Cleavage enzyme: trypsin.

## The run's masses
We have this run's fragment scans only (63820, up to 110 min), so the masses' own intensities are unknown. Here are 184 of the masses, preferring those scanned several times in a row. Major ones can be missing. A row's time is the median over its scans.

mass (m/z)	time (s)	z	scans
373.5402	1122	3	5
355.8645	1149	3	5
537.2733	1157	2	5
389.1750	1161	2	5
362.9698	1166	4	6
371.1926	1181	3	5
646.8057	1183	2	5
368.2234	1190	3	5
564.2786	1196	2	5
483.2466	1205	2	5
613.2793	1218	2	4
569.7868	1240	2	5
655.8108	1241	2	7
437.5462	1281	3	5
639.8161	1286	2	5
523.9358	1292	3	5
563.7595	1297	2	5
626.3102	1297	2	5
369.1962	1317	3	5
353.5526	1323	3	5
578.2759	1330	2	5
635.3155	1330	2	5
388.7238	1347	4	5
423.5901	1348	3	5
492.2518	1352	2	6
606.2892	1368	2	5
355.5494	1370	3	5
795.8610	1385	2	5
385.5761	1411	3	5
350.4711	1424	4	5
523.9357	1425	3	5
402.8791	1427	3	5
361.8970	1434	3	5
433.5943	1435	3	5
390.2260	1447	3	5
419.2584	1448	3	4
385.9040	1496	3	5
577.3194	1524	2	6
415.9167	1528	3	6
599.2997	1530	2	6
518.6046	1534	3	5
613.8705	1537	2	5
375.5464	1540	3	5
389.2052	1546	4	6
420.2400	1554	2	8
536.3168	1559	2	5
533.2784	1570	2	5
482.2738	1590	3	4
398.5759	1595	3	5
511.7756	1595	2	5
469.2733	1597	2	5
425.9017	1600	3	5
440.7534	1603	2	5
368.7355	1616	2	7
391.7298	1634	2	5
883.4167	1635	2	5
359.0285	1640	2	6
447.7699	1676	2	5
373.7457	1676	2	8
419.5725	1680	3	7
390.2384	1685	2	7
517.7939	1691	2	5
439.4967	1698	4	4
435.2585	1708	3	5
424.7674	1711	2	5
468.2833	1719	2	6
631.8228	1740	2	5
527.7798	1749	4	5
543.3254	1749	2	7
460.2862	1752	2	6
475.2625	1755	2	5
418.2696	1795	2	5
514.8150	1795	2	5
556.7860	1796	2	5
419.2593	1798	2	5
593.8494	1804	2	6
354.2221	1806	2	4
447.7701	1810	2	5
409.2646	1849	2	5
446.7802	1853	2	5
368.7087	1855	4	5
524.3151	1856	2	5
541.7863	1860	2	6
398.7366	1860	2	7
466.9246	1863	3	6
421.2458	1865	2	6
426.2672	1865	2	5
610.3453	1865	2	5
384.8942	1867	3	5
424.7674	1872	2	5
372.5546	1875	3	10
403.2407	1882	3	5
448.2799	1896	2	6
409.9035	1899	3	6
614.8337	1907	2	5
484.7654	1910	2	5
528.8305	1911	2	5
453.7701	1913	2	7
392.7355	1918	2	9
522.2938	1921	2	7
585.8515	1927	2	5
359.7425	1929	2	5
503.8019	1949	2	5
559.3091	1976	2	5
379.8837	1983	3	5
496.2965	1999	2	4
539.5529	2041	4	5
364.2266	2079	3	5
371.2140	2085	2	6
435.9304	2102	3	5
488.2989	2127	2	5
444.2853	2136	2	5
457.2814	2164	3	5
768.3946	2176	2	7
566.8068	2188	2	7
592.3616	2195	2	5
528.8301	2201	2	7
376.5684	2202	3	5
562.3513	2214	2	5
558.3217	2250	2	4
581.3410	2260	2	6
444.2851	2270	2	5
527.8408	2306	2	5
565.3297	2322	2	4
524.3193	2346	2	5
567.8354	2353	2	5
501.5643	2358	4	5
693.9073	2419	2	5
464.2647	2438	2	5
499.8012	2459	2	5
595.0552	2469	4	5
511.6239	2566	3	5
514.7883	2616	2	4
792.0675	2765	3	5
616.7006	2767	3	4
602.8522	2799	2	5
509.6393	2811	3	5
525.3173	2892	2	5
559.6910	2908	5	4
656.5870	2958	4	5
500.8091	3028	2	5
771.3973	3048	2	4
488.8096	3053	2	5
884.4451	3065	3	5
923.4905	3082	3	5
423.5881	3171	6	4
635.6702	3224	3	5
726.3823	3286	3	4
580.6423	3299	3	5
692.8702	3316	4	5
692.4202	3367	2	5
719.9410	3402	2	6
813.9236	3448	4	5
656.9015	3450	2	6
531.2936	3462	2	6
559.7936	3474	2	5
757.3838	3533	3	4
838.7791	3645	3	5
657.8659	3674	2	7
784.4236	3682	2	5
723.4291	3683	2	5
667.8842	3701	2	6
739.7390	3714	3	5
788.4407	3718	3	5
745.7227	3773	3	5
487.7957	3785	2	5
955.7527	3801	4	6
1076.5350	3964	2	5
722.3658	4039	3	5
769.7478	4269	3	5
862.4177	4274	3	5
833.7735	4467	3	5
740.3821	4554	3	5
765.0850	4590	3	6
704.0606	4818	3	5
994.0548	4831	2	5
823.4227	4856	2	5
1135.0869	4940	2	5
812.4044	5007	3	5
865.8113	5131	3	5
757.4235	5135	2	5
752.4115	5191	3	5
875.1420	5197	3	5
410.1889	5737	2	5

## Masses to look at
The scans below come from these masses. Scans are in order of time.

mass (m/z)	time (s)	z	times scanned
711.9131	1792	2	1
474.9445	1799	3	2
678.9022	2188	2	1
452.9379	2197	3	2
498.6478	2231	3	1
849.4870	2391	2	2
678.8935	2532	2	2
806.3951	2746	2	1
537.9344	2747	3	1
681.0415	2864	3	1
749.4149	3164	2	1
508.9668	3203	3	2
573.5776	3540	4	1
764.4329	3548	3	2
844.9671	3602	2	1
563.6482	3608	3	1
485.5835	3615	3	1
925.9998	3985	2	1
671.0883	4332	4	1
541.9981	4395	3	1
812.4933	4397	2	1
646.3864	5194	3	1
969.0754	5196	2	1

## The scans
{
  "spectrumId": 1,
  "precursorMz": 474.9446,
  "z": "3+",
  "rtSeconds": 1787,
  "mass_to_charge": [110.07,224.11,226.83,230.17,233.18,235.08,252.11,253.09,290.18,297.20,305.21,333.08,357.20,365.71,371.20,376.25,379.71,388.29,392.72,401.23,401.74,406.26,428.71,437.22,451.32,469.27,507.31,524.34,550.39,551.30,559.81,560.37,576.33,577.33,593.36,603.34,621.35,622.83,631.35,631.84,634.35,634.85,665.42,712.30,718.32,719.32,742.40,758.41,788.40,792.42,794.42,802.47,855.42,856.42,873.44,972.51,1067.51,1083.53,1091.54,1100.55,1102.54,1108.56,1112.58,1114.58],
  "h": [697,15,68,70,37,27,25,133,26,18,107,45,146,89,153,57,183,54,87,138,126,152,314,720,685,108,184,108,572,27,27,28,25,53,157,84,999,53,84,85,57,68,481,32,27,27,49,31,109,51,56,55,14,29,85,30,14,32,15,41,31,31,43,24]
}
ID: [TMTpro]-TTNHDVK[TMTpro], firm
Peak annotations: [(110.07, "imm(H)"), (224.11, "int(NH-CO)"), (252.11, "int(NH)"), (253.09, "int(HD)"), (305.21, "tag ion"), (371.20, "b4-NH3 2+"), (379.71, "b4 2+"), (401.74, "y4 2+"), (406.26, "b1"), (428.71, "b5-NH3 2+"), (437.22, "b5 2+"), (451.32, "y1"), (469.27, "precursor-NH3 3+"), (507.31, "b2"), (550.39, "y2"), (593.36, "a3"), (603.34, "b3-H2O"), (621.35, "b3"), (665.42, "y3"), (758.41, "b4"), (802.47, "y4"), (855.42, "b5-H2O"), (856.42, "b5-NH3"), (873.44, "b5"), (972.51, "b6")]

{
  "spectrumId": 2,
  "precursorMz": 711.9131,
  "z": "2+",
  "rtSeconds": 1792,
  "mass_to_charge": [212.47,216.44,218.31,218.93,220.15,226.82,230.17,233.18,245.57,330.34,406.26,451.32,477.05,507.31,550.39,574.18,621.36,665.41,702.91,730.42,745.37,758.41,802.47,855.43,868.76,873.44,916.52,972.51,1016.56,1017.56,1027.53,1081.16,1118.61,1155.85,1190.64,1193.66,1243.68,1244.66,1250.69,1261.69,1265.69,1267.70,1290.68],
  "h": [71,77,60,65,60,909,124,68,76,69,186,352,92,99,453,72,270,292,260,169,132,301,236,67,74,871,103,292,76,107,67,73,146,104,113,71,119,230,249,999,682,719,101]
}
Same neutral mass as scan 1, at another charge and at about the same time. The peaks in common include that scan's b3, b4, b5, b6, y1, y2, y3 and y4.
ID: [TMTpro]-TTNHDVK[TMTpro], firm
Peak annotations: [(406.26, "b1"), (451.32, "y1"), (507.31, "b2"), (550.39, "y2"), (621.36, "b3"), (665.41, "y3"), (702.91, "precursor-H2O 2+"), (730.42, "a4"), (758.41, "b4"), (802.47, "y4"), (855.43, "b5-H2O"), (873.44, "b5"), (916.52, "y5"), (972.51, "b6"), (1017.56, "y6")]

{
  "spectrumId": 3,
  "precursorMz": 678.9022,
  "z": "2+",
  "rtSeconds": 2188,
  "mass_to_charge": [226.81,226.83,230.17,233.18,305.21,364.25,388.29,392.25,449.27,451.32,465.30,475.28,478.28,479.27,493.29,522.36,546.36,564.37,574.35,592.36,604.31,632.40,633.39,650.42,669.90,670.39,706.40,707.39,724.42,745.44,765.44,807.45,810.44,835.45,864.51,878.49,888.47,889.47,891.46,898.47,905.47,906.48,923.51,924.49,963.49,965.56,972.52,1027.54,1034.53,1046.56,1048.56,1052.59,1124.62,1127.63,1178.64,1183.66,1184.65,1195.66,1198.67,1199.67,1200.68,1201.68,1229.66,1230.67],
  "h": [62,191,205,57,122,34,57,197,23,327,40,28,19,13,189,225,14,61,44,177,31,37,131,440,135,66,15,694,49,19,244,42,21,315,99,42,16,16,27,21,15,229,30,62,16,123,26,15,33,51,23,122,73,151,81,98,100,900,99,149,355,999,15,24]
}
ID: [TMTpro]-STVDQAK[TMTpro], firm
Peak annotations: [(305.21, "tag ion"), (364.25, "a1"), (392.25, "b1"), (451.32, "y1"), (465.30, "a2"), (475.28, "b2-H2O"), (493.29, "b2"), (522.36, "y2"), (564.37, "a3"), (574.35, "b3-H2O"), (592.36, "b3"), (632.40, "y3-H2O"), (633.39, "y3-NH3"), (650.42, "y3"), (669.90, "precursor-H2O 2+"), (670.39, "precursor-NH3 2+"), (707.39, "b4"), (765.44, "y4"), (807.45, "a5"), (835.45, "b5"), (864.51, "y5"), (878.49, "a6"), (888.47, "b6-H2O"), (889.47, "b6-H2O 13C"), (906.48, "b6"), (965.56, "y6")]

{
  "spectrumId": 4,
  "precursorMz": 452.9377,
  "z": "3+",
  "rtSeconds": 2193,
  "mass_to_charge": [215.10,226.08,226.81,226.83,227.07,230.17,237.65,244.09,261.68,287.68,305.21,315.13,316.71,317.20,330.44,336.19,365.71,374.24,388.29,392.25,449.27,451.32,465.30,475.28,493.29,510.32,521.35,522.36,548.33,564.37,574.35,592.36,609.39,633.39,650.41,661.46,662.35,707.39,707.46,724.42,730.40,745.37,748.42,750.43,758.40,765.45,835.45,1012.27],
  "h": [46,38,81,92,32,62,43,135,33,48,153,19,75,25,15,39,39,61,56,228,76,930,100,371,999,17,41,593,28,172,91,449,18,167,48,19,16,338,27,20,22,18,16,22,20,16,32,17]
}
The same neutral mass as scan 3, at another charge and at about the same time. Shared peaks include that scan's b2, b3, b4, b5, y1, y2, y3 and y4.
ID: [TMTpro]-STVDQAK[TMTpro], firm
Peak annotations: [(215.10, "int(VD)"), (244.09, "int(DQ)"), (261.68, "y2 2+"), (305.21, "tag ion"), (315.13, "int(DQA)"), (392.25, "b1"), (451.32, "y1"), (465.30, "a2"), (475.28, "b2-H2O"), (493.29, "b2"), (522.36, "y2"), (564.37, "a3"), (574.35, "b3-H2O"), (592.36, "b3"), (633.39, "y3-NH3"), (650.41, "y3"), (707.39, "b4"), (748.42, "y4-NH3"), (765.45, "y4"), (835.45, "b5")]

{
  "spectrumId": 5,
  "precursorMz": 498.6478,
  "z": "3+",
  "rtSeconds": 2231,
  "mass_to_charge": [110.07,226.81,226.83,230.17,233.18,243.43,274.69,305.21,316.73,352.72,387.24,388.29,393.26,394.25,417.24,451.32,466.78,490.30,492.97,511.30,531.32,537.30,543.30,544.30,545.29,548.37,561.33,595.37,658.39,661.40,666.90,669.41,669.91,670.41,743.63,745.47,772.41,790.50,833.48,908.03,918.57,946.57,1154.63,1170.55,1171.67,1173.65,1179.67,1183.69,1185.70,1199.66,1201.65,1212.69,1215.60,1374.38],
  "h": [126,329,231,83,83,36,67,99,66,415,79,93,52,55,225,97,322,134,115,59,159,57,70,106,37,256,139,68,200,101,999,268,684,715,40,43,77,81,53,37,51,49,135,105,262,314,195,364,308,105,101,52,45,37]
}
ID: RK[TMTpro]DELPK[TMTpro], good
Peak annotations: [(274.69, "y2 2+"), (305.21, "tag ion"), (352.72, "b3 2+"), (387.24, "y4-NH3 2+"), (417.24, "b4 2+"), (451.32, "y1"), (492.97, "precursor-NH3 3+"), (548.37, "y2"), (669.41, "y6 2+"), (790.50, "y4"), (833.48, "b4"), (918.57, "a5"), (946.57, "b5")]

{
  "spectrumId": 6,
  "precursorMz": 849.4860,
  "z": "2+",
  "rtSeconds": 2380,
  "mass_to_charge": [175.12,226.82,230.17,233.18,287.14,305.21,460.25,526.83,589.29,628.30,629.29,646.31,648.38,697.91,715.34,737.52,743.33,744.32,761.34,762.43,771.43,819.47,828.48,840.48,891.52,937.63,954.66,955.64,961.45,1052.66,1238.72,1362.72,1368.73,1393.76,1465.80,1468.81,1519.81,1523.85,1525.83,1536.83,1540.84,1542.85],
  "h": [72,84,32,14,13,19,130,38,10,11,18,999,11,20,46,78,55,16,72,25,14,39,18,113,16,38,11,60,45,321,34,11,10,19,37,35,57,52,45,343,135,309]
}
ID: [TMTpro]-K[TMTpro]ISN[Deamidated]GEGVER, firm
Peak annotations: [(175.12, "y1"), (287.14, "y2-NH3"), (305.21, "tag ion"), (460.25, "y4"), (589.29, "y5"), (628.30, "y6-H2O"), (629.29, "y6-NH3"), (646.31, "y6"), (648.38, "b7 2+"), (697.91, "b8 2+"), (737.52, "b1"), (743.33, "y7-H2O"), (744.32, "y7-NH3"), (761.34, "y7"), (762.43, "b9 2+"), (840.48, "precursor-H2O 2+"), (937.63, "b3"), (961.45, "y9"), (1052.66, "b4"), (1238.72, "b6"), (1523.85, "b9")]

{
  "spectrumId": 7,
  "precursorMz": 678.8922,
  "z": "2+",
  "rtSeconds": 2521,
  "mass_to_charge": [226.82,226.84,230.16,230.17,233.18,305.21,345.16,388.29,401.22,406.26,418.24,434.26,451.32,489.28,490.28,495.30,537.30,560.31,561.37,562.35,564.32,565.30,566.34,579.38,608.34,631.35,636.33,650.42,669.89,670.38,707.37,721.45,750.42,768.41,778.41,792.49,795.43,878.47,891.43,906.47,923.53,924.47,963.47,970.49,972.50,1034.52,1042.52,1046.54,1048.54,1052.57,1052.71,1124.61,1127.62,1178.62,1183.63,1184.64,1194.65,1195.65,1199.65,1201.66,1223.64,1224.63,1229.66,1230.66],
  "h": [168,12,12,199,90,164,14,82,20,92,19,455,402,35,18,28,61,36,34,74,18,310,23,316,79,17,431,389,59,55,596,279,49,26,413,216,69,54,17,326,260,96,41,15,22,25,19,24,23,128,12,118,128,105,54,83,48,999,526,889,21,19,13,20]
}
ID: [TMTpro]-EMAAAQK[TMTpro], firm
Peak annotations: [(305.21, "tag ion"), (345.16, "int(MAAA)"), (406.26, "a1"), (434.26, "b1"), (451.32, "y1"), (537.30, "a2"), (561.37, "y2-H2O"), (562.35, "y2-NH3"), (565.30, "b2"), (579.38, "y2"), (608.34, "a3"), (636.33, "b3"), (650.42, "y3"), (669.89, "precursor-H2O 2+"), (670.38, "precursor-NH3 2+"), (707.37, "b4"), (721.45, "y4"), (750.42, "a5"), (778.41, "b5"), (792.49, "y5"), (878.47, "a6"), (906.47, "b6"), (923.53, "y6")]

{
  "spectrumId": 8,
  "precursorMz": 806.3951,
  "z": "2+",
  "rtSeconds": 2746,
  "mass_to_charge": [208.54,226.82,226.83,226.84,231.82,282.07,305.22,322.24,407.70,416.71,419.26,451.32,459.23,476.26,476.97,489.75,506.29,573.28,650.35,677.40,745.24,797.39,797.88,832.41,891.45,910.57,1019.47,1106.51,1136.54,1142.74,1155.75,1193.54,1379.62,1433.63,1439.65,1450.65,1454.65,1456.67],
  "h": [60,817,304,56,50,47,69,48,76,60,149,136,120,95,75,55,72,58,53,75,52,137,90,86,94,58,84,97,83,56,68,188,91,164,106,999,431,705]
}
ID: [TMTpro]-NSSGGPSMGGPGFR, good
Peak annotations: [(305.22, "tag ion"), (419.26, "b1"), (459.23, "y4-NH3"), (476.26, "y4"), (506.29, "b2"), (573.28, "y6-NH3"), (650.35, "b4"), (797.39, "precursor-H2O 2+"), (797.88, "precursor-NH3 2+"), (891.45, "b7"), (1019.47, "y11"), (1106.51, "y12"), (1136.54, "b10"), (1193.54, "y13")]

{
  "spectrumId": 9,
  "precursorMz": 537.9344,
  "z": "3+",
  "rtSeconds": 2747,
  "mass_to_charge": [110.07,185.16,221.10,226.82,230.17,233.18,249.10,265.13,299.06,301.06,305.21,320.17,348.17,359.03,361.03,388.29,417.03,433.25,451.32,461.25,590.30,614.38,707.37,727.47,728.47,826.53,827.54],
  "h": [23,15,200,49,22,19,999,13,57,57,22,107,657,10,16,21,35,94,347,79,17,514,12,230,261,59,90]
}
ID: [TMTpro]-NSSGGPSMGGPGFR, tentative
Peak annotations: [(305.21, "tag ion"), (590.30, "y6"), (707.37, "b5")]

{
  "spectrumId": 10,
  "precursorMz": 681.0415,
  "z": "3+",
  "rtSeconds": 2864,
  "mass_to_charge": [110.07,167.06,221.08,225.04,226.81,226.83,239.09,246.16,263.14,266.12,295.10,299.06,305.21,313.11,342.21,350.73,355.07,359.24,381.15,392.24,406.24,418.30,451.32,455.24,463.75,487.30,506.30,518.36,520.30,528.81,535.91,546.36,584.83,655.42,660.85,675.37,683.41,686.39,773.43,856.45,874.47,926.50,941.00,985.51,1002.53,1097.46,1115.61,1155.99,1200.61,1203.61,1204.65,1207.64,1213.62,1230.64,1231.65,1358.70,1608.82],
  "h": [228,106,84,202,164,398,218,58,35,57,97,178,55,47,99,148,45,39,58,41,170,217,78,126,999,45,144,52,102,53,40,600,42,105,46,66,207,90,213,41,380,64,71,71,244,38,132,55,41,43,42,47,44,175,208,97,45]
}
ID: [TMTpro]-LQHQDLQTSAQQIAR, firm
Peak annotations: [(110.07, "imm(H)"), (246.16, "y2"), (266.12, "int(QH)"), (305.21, "tag ion"), (342.21, "b3 2+"), (359.24, "y3"), (381.15, "int(HQD)"), (406.24, "b4 2+"), (418.30, "b1"), (455.24, "b5-NH3 2+"), (463.75, "b5 2+"), (487.30, "y4"), (518.36, "a2"), (520.30, "b6 2+"), (546.36, "b2"), (655.42, "a3"), (675.37, "precursor-NH3 3+"), (683.41, "b3"), (686.39, "y6"), (773.43, "y7"), (874.47, "y8"), (926.50, "b5"), (985.51, "y9-NH3"), (1002.53, "y9"), (1115.61, "y10"), (1213.62, "y11-NH3"), (1230.64, "y11"), (1231.65, "y11 13C"), (1358.70, "y12")]

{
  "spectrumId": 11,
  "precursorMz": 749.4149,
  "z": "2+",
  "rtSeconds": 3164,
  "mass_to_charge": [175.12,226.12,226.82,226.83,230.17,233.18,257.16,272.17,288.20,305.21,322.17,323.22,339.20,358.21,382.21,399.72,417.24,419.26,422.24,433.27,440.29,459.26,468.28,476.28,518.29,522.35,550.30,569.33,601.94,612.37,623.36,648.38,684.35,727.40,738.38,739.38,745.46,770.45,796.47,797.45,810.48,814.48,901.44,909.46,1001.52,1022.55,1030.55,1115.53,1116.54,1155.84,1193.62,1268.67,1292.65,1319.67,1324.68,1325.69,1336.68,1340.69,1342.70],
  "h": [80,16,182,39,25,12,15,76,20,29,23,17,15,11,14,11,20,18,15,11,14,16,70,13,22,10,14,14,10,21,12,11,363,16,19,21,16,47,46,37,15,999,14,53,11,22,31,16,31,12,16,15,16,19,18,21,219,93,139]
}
ID: [TMTpro]-YTDPQLTTVR, firm
Peak annotations: [(175.12, "y1"), (226.12, "int(PQ)"), (257.16, "y2-NH3"), (305.21, "tag ion"), (339.20, "int(PQL)"), (358.21, "y3-NH3"), (440.29, "a1"), (459.26, "y4-NH3"), (468.28, "b1"), (476.28, "y4"), (569.33, "b2"), (684.35, "b3"), (796.47, "y7-H2O"), (797.45, "y7-NH3"), (814.48, "y7"), (909.46, "b5"), (1022.55, "b6"), (1030.55, "y9")]

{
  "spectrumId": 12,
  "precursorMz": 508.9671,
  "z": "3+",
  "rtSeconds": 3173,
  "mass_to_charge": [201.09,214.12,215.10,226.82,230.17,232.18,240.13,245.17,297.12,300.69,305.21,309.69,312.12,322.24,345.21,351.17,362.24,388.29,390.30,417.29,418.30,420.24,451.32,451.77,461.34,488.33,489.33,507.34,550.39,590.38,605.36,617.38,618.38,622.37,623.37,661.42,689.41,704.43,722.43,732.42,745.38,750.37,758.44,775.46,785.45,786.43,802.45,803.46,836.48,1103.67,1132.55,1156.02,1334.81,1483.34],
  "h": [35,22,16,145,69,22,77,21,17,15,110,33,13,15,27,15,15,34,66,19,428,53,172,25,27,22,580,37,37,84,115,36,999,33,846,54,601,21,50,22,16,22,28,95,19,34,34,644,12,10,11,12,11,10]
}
ID: [TMTpro]-LAEANVDGK[TMTpro], firm
Peak annotations: [(201.09, "int(AE)"), (214.12, "int(NV)"), (215.10, "int(VD)"), (305.21, "tag ion"), (390.30, "a1"), (418.30, "b1"), (451.32, "y1"), (461.34, "a2"), (489.33, "b2"), (590.38, "a3"), (605.36, "y3-H2O"), (618.38, "b3"), (623.37, "y3"), (661.42, "a4"), (689.41, "b4"), (704.43, "y4-H2O"), (722.43, "y4"), (775.46, "a5"), (785.45, "b5-H2O"), (786.43, "b5-NH3"), (803.46, "b5"), (836.48, "y5")]

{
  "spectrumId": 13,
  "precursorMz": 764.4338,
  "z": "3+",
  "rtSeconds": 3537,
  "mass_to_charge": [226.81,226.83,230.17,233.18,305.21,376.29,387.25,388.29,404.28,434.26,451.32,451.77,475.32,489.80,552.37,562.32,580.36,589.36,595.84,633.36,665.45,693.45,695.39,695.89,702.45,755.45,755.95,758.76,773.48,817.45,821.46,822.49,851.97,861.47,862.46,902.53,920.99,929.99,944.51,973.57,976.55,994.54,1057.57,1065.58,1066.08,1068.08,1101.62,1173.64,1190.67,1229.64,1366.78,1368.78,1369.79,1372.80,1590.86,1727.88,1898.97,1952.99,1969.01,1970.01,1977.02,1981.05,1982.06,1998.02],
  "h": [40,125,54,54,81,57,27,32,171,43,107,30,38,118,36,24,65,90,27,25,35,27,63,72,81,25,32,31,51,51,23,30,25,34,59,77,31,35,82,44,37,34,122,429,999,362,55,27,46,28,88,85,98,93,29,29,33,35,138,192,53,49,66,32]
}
ID: [TMTpro]-VANLAEAQPDREIEK[TMTpro], firm
Peak annotations: [(305.21, "tag ion"), (376.29, "a1"), (404.28, "b1"), (451.32, "y1"), (475.32, "b2"), (489.80, "y5 2+"), (580.36, "y2"), (589.36, "b3"), (595.84, "y7 2+"), (693.45, "y3"), (695.39, "y9 2+"), (695.89, "y9 2+ 13C"), (702.45, "b4"), (758.76, "precursor-NH3 3+"), (773.48, "b5"), (822.49, "y4"), (851.97, "y12 2+"), (902.53, "b6"), (920.99, "b14 2+"), (944.51, "y14 2+"), (973.57, "b7"), (1101.62, "b8"), (1173.64, "y7-NH3"), (1190.67, "y7")]

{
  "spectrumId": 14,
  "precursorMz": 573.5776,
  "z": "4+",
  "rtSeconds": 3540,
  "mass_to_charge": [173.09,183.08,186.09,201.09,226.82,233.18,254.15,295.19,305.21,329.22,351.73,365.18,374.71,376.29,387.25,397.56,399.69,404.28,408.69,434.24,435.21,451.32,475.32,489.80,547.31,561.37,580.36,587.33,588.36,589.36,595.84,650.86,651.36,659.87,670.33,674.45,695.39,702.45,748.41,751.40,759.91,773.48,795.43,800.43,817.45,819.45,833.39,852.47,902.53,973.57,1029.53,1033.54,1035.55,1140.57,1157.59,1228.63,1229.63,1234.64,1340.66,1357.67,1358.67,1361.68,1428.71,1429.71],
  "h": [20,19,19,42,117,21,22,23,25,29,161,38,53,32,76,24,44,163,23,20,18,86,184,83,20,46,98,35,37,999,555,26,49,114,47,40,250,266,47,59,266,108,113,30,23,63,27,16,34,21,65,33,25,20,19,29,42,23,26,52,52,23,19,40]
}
The same neutral mass as scan 13, in a different charge state and at about the same time. Shared peaks include that scan's b5, b6, b7, y1, y2, y5 2+, y7 2+ and y9 2+.
ID: [TMTpro]-VANLAEAQPDREIEK[TMTpro], firm
Peak annotations: [(173.09, "int(AE-CO)"), (183.08, "int(AE-H2O)"), (186.09, "int(AN)"), (201.09, "int(AE)"), (305.21, "tag ion"), (376.29, "a1"), (397.56, "y7 3+"), (404.28, "b1"), (451.32, "y1"), (475.32, "b2"), (489.80, "y5 2+"), (547.31, "y6 2+"), (561.37, "a3"), (580.36, "y2"), (587.33, "y7-NH3 2+"), (589.36, "b3"), (595.84, "y7 2+"), (650.86, "y8-H2O 2+"), (651.36, "y8-NH3 2+"), (659.87, "y8 2+"), (674.45, "a4"), (695.39, "y9 2+"), (702.45, "b4"), (751.40, "y10-NH3 2+"), (759.91, "y10 2+"), (773.48, "b5"), (795.43, "y11 2+"), (902.53, "b6"), (973.57, "b7")]

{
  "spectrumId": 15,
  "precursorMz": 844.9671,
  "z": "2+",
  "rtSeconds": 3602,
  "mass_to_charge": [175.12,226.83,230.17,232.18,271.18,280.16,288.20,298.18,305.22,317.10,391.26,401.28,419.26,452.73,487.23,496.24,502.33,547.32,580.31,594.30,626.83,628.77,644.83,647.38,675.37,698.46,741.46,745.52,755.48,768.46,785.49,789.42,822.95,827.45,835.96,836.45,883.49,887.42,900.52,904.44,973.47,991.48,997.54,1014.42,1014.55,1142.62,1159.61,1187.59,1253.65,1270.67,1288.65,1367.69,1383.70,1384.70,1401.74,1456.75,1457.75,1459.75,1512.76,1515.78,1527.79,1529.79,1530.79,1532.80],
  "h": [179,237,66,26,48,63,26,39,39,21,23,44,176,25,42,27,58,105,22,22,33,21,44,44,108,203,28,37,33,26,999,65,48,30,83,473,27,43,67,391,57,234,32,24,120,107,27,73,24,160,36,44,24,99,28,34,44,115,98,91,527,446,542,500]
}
ID: [TMTpro]-NQQNDSPVTLLR, firm
Peak annotations: [(175.12, "y1"), (271.18, "y2-NH3"), (280.16, "int(PVT-H2O)"), (288.20, "y2"), (298.18, "int(PVT)"), (305.22, "tag ion"), (391.26, "a1"), (401.28, "y3"), (419.26, "b1"), (502.33, "y4"), (547.32, "b2"), (626.83, "y11-H2O 2+"), (647.38, "a3"), (675.37, "b3"), (698.46, "y6"), (768.46, "y7-NH3"), (785.49, "y7"), (789.42, "b4"), (835.96, "precursor-H2O 2+"), (836.45, "precursor-NH3 2+"), (883.49, "y8-NH3"), (887.42, "b5-NH3"), (900.52, "y8"), (904.44, "b5"), (973.47, "b6-H2O"), (991.48, "b6"), (997.54, "y9-NH3"), (1014.55, "y9"), (1142.62, "y10"), (1159.61, "a8"), (1187.59, "b8"), (1253.65, "y11-NH3"), (1270.67, "y11"), (1288.65, "b9"), (1384.70, "b10-NH3")]

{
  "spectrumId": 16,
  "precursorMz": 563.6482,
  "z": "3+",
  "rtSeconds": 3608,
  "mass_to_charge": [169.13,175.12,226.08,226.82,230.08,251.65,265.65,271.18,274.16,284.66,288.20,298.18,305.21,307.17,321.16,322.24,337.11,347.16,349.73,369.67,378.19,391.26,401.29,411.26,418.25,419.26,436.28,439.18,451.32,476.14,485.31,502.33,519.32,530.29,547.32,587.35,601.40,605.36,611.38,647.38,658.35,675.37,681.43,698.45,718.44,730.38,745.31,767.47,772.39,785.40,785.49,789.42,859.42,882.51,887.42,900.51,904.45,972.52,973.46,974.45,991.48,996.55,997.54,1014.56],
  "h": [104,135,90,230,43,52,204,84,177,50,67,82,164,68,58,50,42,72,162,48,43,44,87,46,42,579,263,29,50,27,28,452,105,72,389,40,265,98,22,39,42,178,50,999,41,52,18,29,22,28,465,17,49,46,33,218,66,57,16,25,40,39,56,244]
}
Same neutral mass as scan 15, in a different charge state and at about the same time. The peaks in common include scan 15's y1, y2, y3, y4, y6, y7, y8 and y9.
ID: [TMTpro]-NQQNDSPVTLLR, firm
Peak annotations: [(175.12, "y1"), (230.08, "int(ND)"), (271.18, "y2-NH3"), (288.20, "y2"), (298.18, "int(PVT)"), (305.21, "tag ion"), (349.73, "y6 2+"), (391.26, "a1"), (401.29, "y3"), (411.26, "int(PVTL)"), (419.26, "b1"), (485.31, "y4-NH3"), (502.33, "y4"), (519.32, "a2"), (530.29, "b2-NH3"), (547.32, "b2"), (601.40, "y5"), (647.38, "a3"), (658.35, "b3-NH3"), (675.37, "b3"), (681.43, "y6-NH3"), (698.45, "y6"), (767.47, "y7-H2O"), (772.39, "b4-NH3"), (785.49, "y7"), (789.42, "b4"), (882.51, "y8-H2O"), (887.42, "b5-NH3"), (900.51, "y8"), (904.45, "b5"), (973.46, "b6-H2O"), (974.45, "b6-NH3"), (991.48, "b6"), (996.55, "y9-H2O"), (997.54, "y9-NH3"), (1014.56, "y9")]
Likely interfering peptide: [TMTpro]-AQTILEAQGEVAR, charge 3, m/z 563.99; its peaks: b3 605.36, b4 718.44, y7 730.38, y8 859.42, y9 972.52

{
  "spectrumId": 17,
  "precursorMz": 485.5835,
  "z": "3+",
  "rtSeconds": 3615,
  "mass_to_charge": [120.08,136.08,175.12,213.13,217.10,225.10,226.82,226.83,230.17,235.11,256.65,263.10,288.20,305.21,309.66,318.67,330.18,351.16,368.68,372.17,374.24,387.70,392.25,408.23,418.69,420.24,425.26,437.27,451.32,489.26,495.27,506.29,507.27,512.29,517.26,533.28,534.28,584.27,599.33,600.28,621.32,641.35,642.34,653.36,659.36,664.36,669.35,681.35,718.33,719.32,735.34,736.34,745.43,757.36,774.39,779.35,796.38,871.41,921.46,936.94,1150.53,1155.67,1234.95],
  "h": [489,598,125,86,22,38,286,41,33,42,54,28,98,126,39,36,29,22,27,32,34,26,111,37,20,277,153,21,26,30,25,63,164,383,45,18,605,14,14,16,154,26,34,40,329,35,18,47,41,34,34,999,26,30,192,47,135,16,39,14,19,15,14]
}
ID: [TMTpro]-N[Deamidated]NFDFSHLR, good
Peak annotations: [(120.08, "imm(F)"), (175.12, "y1"), (213.13, "y3 2+"), (217.10, "int(FS-H2O)"), (225.10, "int(SH)"), (235.11, "int(FS)"), (256.65, "y4 2+"), (263.10, "int(FD)"), (288.20, "y2"), (305.21, "tag ion"), (330.18, "y5 2+"), (372.17, "int(FSH)"), (387.70, "y6 2+"), (392.25, "a1"), (408.23, "y3-NH3"), (420.24, "b1"), (425.26, "y3"), (495.27, "y4-NH3"), (506.29, "a2"), (512.29, "y4"), (517.26, "b2-NH3"), (534.28, "b2"), (584.27, "b7 2+"), (641.35, "y5-H2O"), (642.34, "y5-NH3"), (653.36, "a3"), (659.36, "y5"), (681.35, "b3"), (757.36, "y6-NH3"), (774.39, "y6"), (779.35, "b4-NH3"), (796.38, "b4"), (921.46, "y7")]

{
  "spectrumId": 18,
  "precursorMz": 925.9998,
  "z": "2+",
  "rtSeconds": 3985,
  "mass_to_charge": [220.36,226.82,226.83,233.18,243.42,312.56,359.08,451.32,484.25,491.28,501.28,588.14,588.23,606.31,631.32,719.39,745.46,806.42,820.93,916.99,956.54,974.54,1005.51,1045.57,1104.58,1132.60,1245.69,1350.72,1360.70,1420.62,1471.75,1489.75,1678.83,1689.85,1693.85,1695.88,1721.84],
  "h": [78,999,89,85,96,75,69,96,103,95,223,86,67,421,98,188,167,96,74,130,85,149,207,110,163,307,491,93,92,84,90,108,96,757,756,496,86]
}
ID: [TMTpro]-GEDISAGAVVFPAGTR, firm
Peak annotations: [(484.25, "y5-NH3"), (491.28, "b2"), (501.28, "y5"), (606.31, "b3"), (631.32, "y6-NH3"), (719.39, "b4"), (806.42, "b5"), (916.99, "precursor-H2O 2+"), (956.54, "y10-H2O"), (974.54, "y10"), (1005.51, "b8"), (1045.57, "y11"), (1104.58, "b9"), (1132.60, "y12"), (1245.69, "y13"), (1350.72, "b11"), (1360.70, "y14"), (1471.75, "y15-H2O"), (1489.75, "y15")]

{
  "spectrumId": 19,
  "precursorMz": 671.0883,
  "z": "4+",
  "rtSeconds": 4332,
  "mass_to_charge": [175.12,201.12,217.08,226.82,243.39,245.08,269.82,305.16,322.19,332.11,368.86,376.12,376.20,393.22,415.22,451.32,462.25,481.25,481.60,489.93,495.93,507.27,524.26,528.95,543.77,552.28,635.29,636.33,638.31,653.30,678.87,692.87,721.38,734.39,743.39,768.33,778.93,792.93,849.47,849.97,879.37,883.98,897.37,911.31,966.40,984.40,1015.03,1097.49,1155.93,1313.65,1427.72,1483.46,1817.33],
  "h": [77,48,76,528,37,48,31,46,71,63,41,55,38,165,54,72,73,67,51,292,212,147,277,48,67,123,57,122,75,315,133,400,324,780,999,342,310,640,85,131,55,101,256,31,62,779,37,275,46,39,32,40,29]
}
ID: [TMTpro]-SDMTHARPALTVLSEDEMAFR, firm
Peak annotations: [(175.12, "y1"), (201.12, "int(TV)"), (217.08, "int(SE)"), (245.08, "int(ED)"), (305.16, "y2-NH3"), (322.19, "y2"), (332.11, "int(SED)"), (376.12, "int(DEM)"), (376.20, "y3-NH3"), (393.22, "y3"), (462.25, "b10 3+"), (495.93, "b11 3+"), (507.27, "b2"), (524.26, "y4"), (528.95, "b12 3+"), (543.77, "b7-NH3 2+"), (552.28, "b7 2+"), (635.29, "y5-H2O"), (636.33, "b9 2+"), (638.31, "b3"), (653.30, "y5"), (692.87, "b10 2+"), (734.39, "b11-H2O 2+"), (743.39, "b11 2+"), (768.33, "y6"), (792.93, "b12 2+"), (849.47, "b13 2+"), (849.97, "b13 2+ 13C"), (879.37, "y7-H2O"), (883.98, "b14-H2O 2+"), (897.37, "y7"), (966.40, "y8-H2O"), (984.40, "y8"), (1015.03, "b16 2+"), (1097.49, "y9")]

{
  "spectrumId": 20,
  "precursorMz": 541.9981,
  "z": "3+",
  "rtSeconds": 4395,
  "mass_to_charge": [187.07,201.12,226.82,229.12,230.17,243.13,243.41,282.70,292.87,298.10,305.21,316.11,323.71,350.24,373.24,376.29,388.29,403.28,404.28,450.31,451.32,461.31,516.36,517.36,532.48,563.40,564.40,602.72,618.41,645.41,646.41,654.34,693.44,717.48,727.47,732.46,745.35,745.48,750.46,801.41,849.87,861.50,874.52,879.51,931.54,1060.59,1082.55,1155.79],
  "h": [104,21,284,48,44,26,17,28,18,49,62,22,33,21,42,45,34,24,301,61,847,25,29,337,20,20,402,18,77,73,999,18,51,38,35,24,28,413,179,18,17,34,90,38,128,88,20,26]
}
ID: [TMTpro]-VLEVEGELK[TMTpro], firm
Peak annotations: [(187.07, "int(EG)"), (201.12, "int(EV-CO)"), (229.12, "int(EV)"), (243.13, "int(LE)"), (282.70, "y2 2+"), (298.10, "int(EGE-H2O)"), (305.21, "tag ion"), (316.11, "int(EGE)"), (376.29, "a1"), (404.28, "b1"), (451.32, "y1"), (517.36, "b2"), (564.40, "y2"), (618.41, "a3"), (646.41, "b3"), (693.44, "y3"), (717.48, "a4"), (727.47, "b4-H2O"), (732.46, "y4-H2O"), (745.48, "b4"), (750.46, "y4"), (861.50, "y5-H2O"), (874.52, "b5"), (879.51, "y5"), (931.54, "b6"), (1060.59, "b7")]

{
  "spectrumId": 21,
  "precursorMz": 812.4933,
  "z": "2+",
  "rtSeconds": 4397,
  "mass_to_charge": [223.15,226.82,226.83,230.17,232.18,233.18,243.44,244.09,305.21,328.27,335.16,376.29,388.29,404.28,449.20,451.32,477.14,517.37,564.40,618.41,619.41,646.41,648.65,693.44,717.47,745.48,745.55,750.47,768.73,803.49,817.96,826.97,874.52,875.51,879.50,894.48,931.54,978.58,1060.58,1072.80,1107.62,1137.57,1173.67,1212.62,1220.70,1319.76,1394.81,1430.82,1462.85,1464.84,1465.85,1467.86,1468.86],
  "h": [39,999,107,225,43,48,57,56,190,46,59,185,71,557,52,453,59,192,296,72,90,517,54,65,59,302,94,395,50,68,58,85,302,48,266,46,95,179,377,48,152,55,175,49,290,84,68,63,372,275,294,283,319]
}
Same neutral mass as scan 20, at another charge and at about the same time. Recurring here: scan 20's b5, b6, b7, y1, y2, y3, y4 and y5.
ID: [TMTpro]-VLEVEGELK[TMTpro], firm
Peak annotations: [(305.21, "tag ion"), (376.29, "a1"), (404.28, "b1"), (451.32, "y1"), (517.37, "b2"), (564.40, "y2"), (618.41, "a3"), (646.41, "b3"), (693.44, "y3"), (745.48, "b4"), (750.47, "y4"), (803.49, "precursor-H2O 2+"), (874.52, "b5"), (879.50, "y5"), (931.54, "b6"), (978.58, "y6"), (1060.58, "b7"), (1107.62, "y7"), (1173.67, "b8"), (1220.70, "y8")]

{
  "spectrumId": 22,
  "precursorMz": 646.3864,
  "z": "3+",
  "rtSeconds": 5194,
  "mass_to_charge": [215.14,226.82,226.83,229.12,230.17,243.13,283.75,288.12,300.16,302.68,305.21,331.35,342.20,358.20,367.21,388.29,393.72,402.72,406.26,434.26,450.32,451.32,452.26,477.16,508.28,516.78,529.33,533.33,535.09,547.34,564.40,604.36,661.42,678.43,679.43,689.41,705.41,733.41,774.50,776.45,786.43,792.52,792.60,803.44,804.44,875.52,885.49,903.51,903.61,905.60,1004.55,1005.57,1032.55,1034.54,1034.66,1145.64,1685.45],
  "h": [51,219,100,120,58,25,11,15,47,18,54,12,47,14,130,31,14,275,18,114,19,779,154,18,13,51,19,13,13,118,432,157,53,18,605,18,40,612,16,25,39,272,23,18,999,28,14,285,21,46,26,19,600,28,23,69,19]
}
ID: [TMTpro]-ELGEAVEIIDLK[TMTpro], firm
Peak annotations: [(215.14, "int(EI-CO)"), (229.12, "int(VE)"), (243.13, "int(EI)"), (300.16, "int(LGE)"), (305.21, "tag ion"), (342.20, "int(VEI)"), (406.26, "a1"), (434.26, "b1"), (451.32, "y1"), (529.33, "b2-H2O"), (547.34, "b2"), (564.40, "y2"), (604.36, "b3"), (661.42, "y3-H2O"), (679.43, "y3"), (705.41, "a4"), (733.41, "b4"), (774.50, "y4-H2O"), (776.45, "a5"), (786.43, "b5-H2O"), (792.52, "y4"), (804.44, "b5"), (875.52, "a6"), (903.51, "b6"), (905.60, "y5"), (1004.55, "a7"), (1032.55, "b7"), (1145.64, "b8")]

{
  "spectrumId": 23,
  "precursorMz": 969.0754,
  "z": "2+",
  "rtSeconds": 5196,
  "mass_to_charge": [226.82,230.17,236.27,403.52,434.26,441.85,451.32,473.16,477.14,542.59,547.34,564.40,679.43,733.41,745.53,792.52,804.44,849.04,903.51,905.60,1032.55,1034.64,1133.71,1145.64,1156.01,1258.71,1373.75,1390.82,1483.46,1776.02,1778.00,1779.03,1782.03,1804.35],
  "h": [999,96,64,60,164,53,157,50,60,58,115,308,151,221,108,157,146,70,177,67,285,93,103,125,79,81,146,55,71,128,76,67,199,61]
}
The same neutral mass as scan 22, at another charge and at about the same time. Shared peaks include that scan's b6, b7, b8, y1, y2, y3, y4 and y5.
ID: [TMTpro]-ELGEAVEIIDLK[TMTpro], firm
Peak annotations: [(434.26, "b1"), (451.32, "y1"), (547.34, "b2"), (564.40, "y2"), (679.43, "y3"), (733.41, "b4"), (792.52, "y4"), (804.44, "b5"), (903.51, "b6"), (905.60, "y5"), (1032.55, "b7"), (1034.64, "y6"), (1133.71, "y7"), (1145.64, "b8"), (1258.71, "b9"), (1373.75, "b10"), (1390.82, "y10")]

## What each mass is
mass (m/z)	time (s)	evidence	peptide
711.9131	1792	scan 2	[TMTpro]-TTNHDVK[TMTpro]
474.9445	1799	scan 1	[TMTpro]-TTNHDVK[TMTpro]
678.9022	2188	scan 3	[TMTpro]-STVDQAK[TMTpro]
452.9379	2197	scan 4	[TMTpro]-STVDQAK[TMTpro]
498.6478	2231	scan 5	RK[TMTpro]DELPK[TMTpro]
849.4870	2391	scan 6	[TMTpro]-K[TMTpro]ISN[Deamidated]GEGVER
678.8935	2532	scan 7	[TMTpro]-EMAAAQK[TMTpro]
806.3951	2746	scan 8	[TMTpro]-NSSGGPSMGGPGFR
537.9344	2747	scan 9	[TMTpro]-NSSGGPSMGGPGFR (uncertain)
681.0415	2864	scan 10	[TMTpro]-LQHQDLQTSAQQIAR
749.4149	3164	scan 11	[TMTpro]-YTDPQLTTVR
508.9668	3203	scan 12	[TMTpro]-LAEANVDGK[TMTpro]
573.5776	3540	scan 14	[TMTpro]-VANLAEAQPDREIEK[TMTpro]
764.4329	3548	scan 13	[TMTpro]-VANLAEAQPDREIEK[TMTpro]
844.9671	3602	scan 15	[TMTpro]-NQQNDSPVTLLR
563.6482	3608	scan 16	[TMTpro]-NQQNDSPVTLLR
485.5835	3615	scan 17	[TMTpro]-N[Deamidated]NFDFSHLR
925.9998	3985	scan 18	[TMTpro]-GEDISAGAVVFPAGTR
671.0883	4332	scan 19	[TMTpro]-SDMTHARPALTVLSEDEMAFR
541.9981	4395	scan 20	[TMTpro]-VLEVEGELK[TMTpro]
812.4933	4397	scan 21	[TMTpro]-VLEVEGELK[TMTpro]
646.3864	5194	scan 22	[TMTpro]-ELGEAVEIIDLK[TMTpro]
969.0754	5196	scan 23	[TMTpro]-ELGEAVEIIDLK[TMTpro]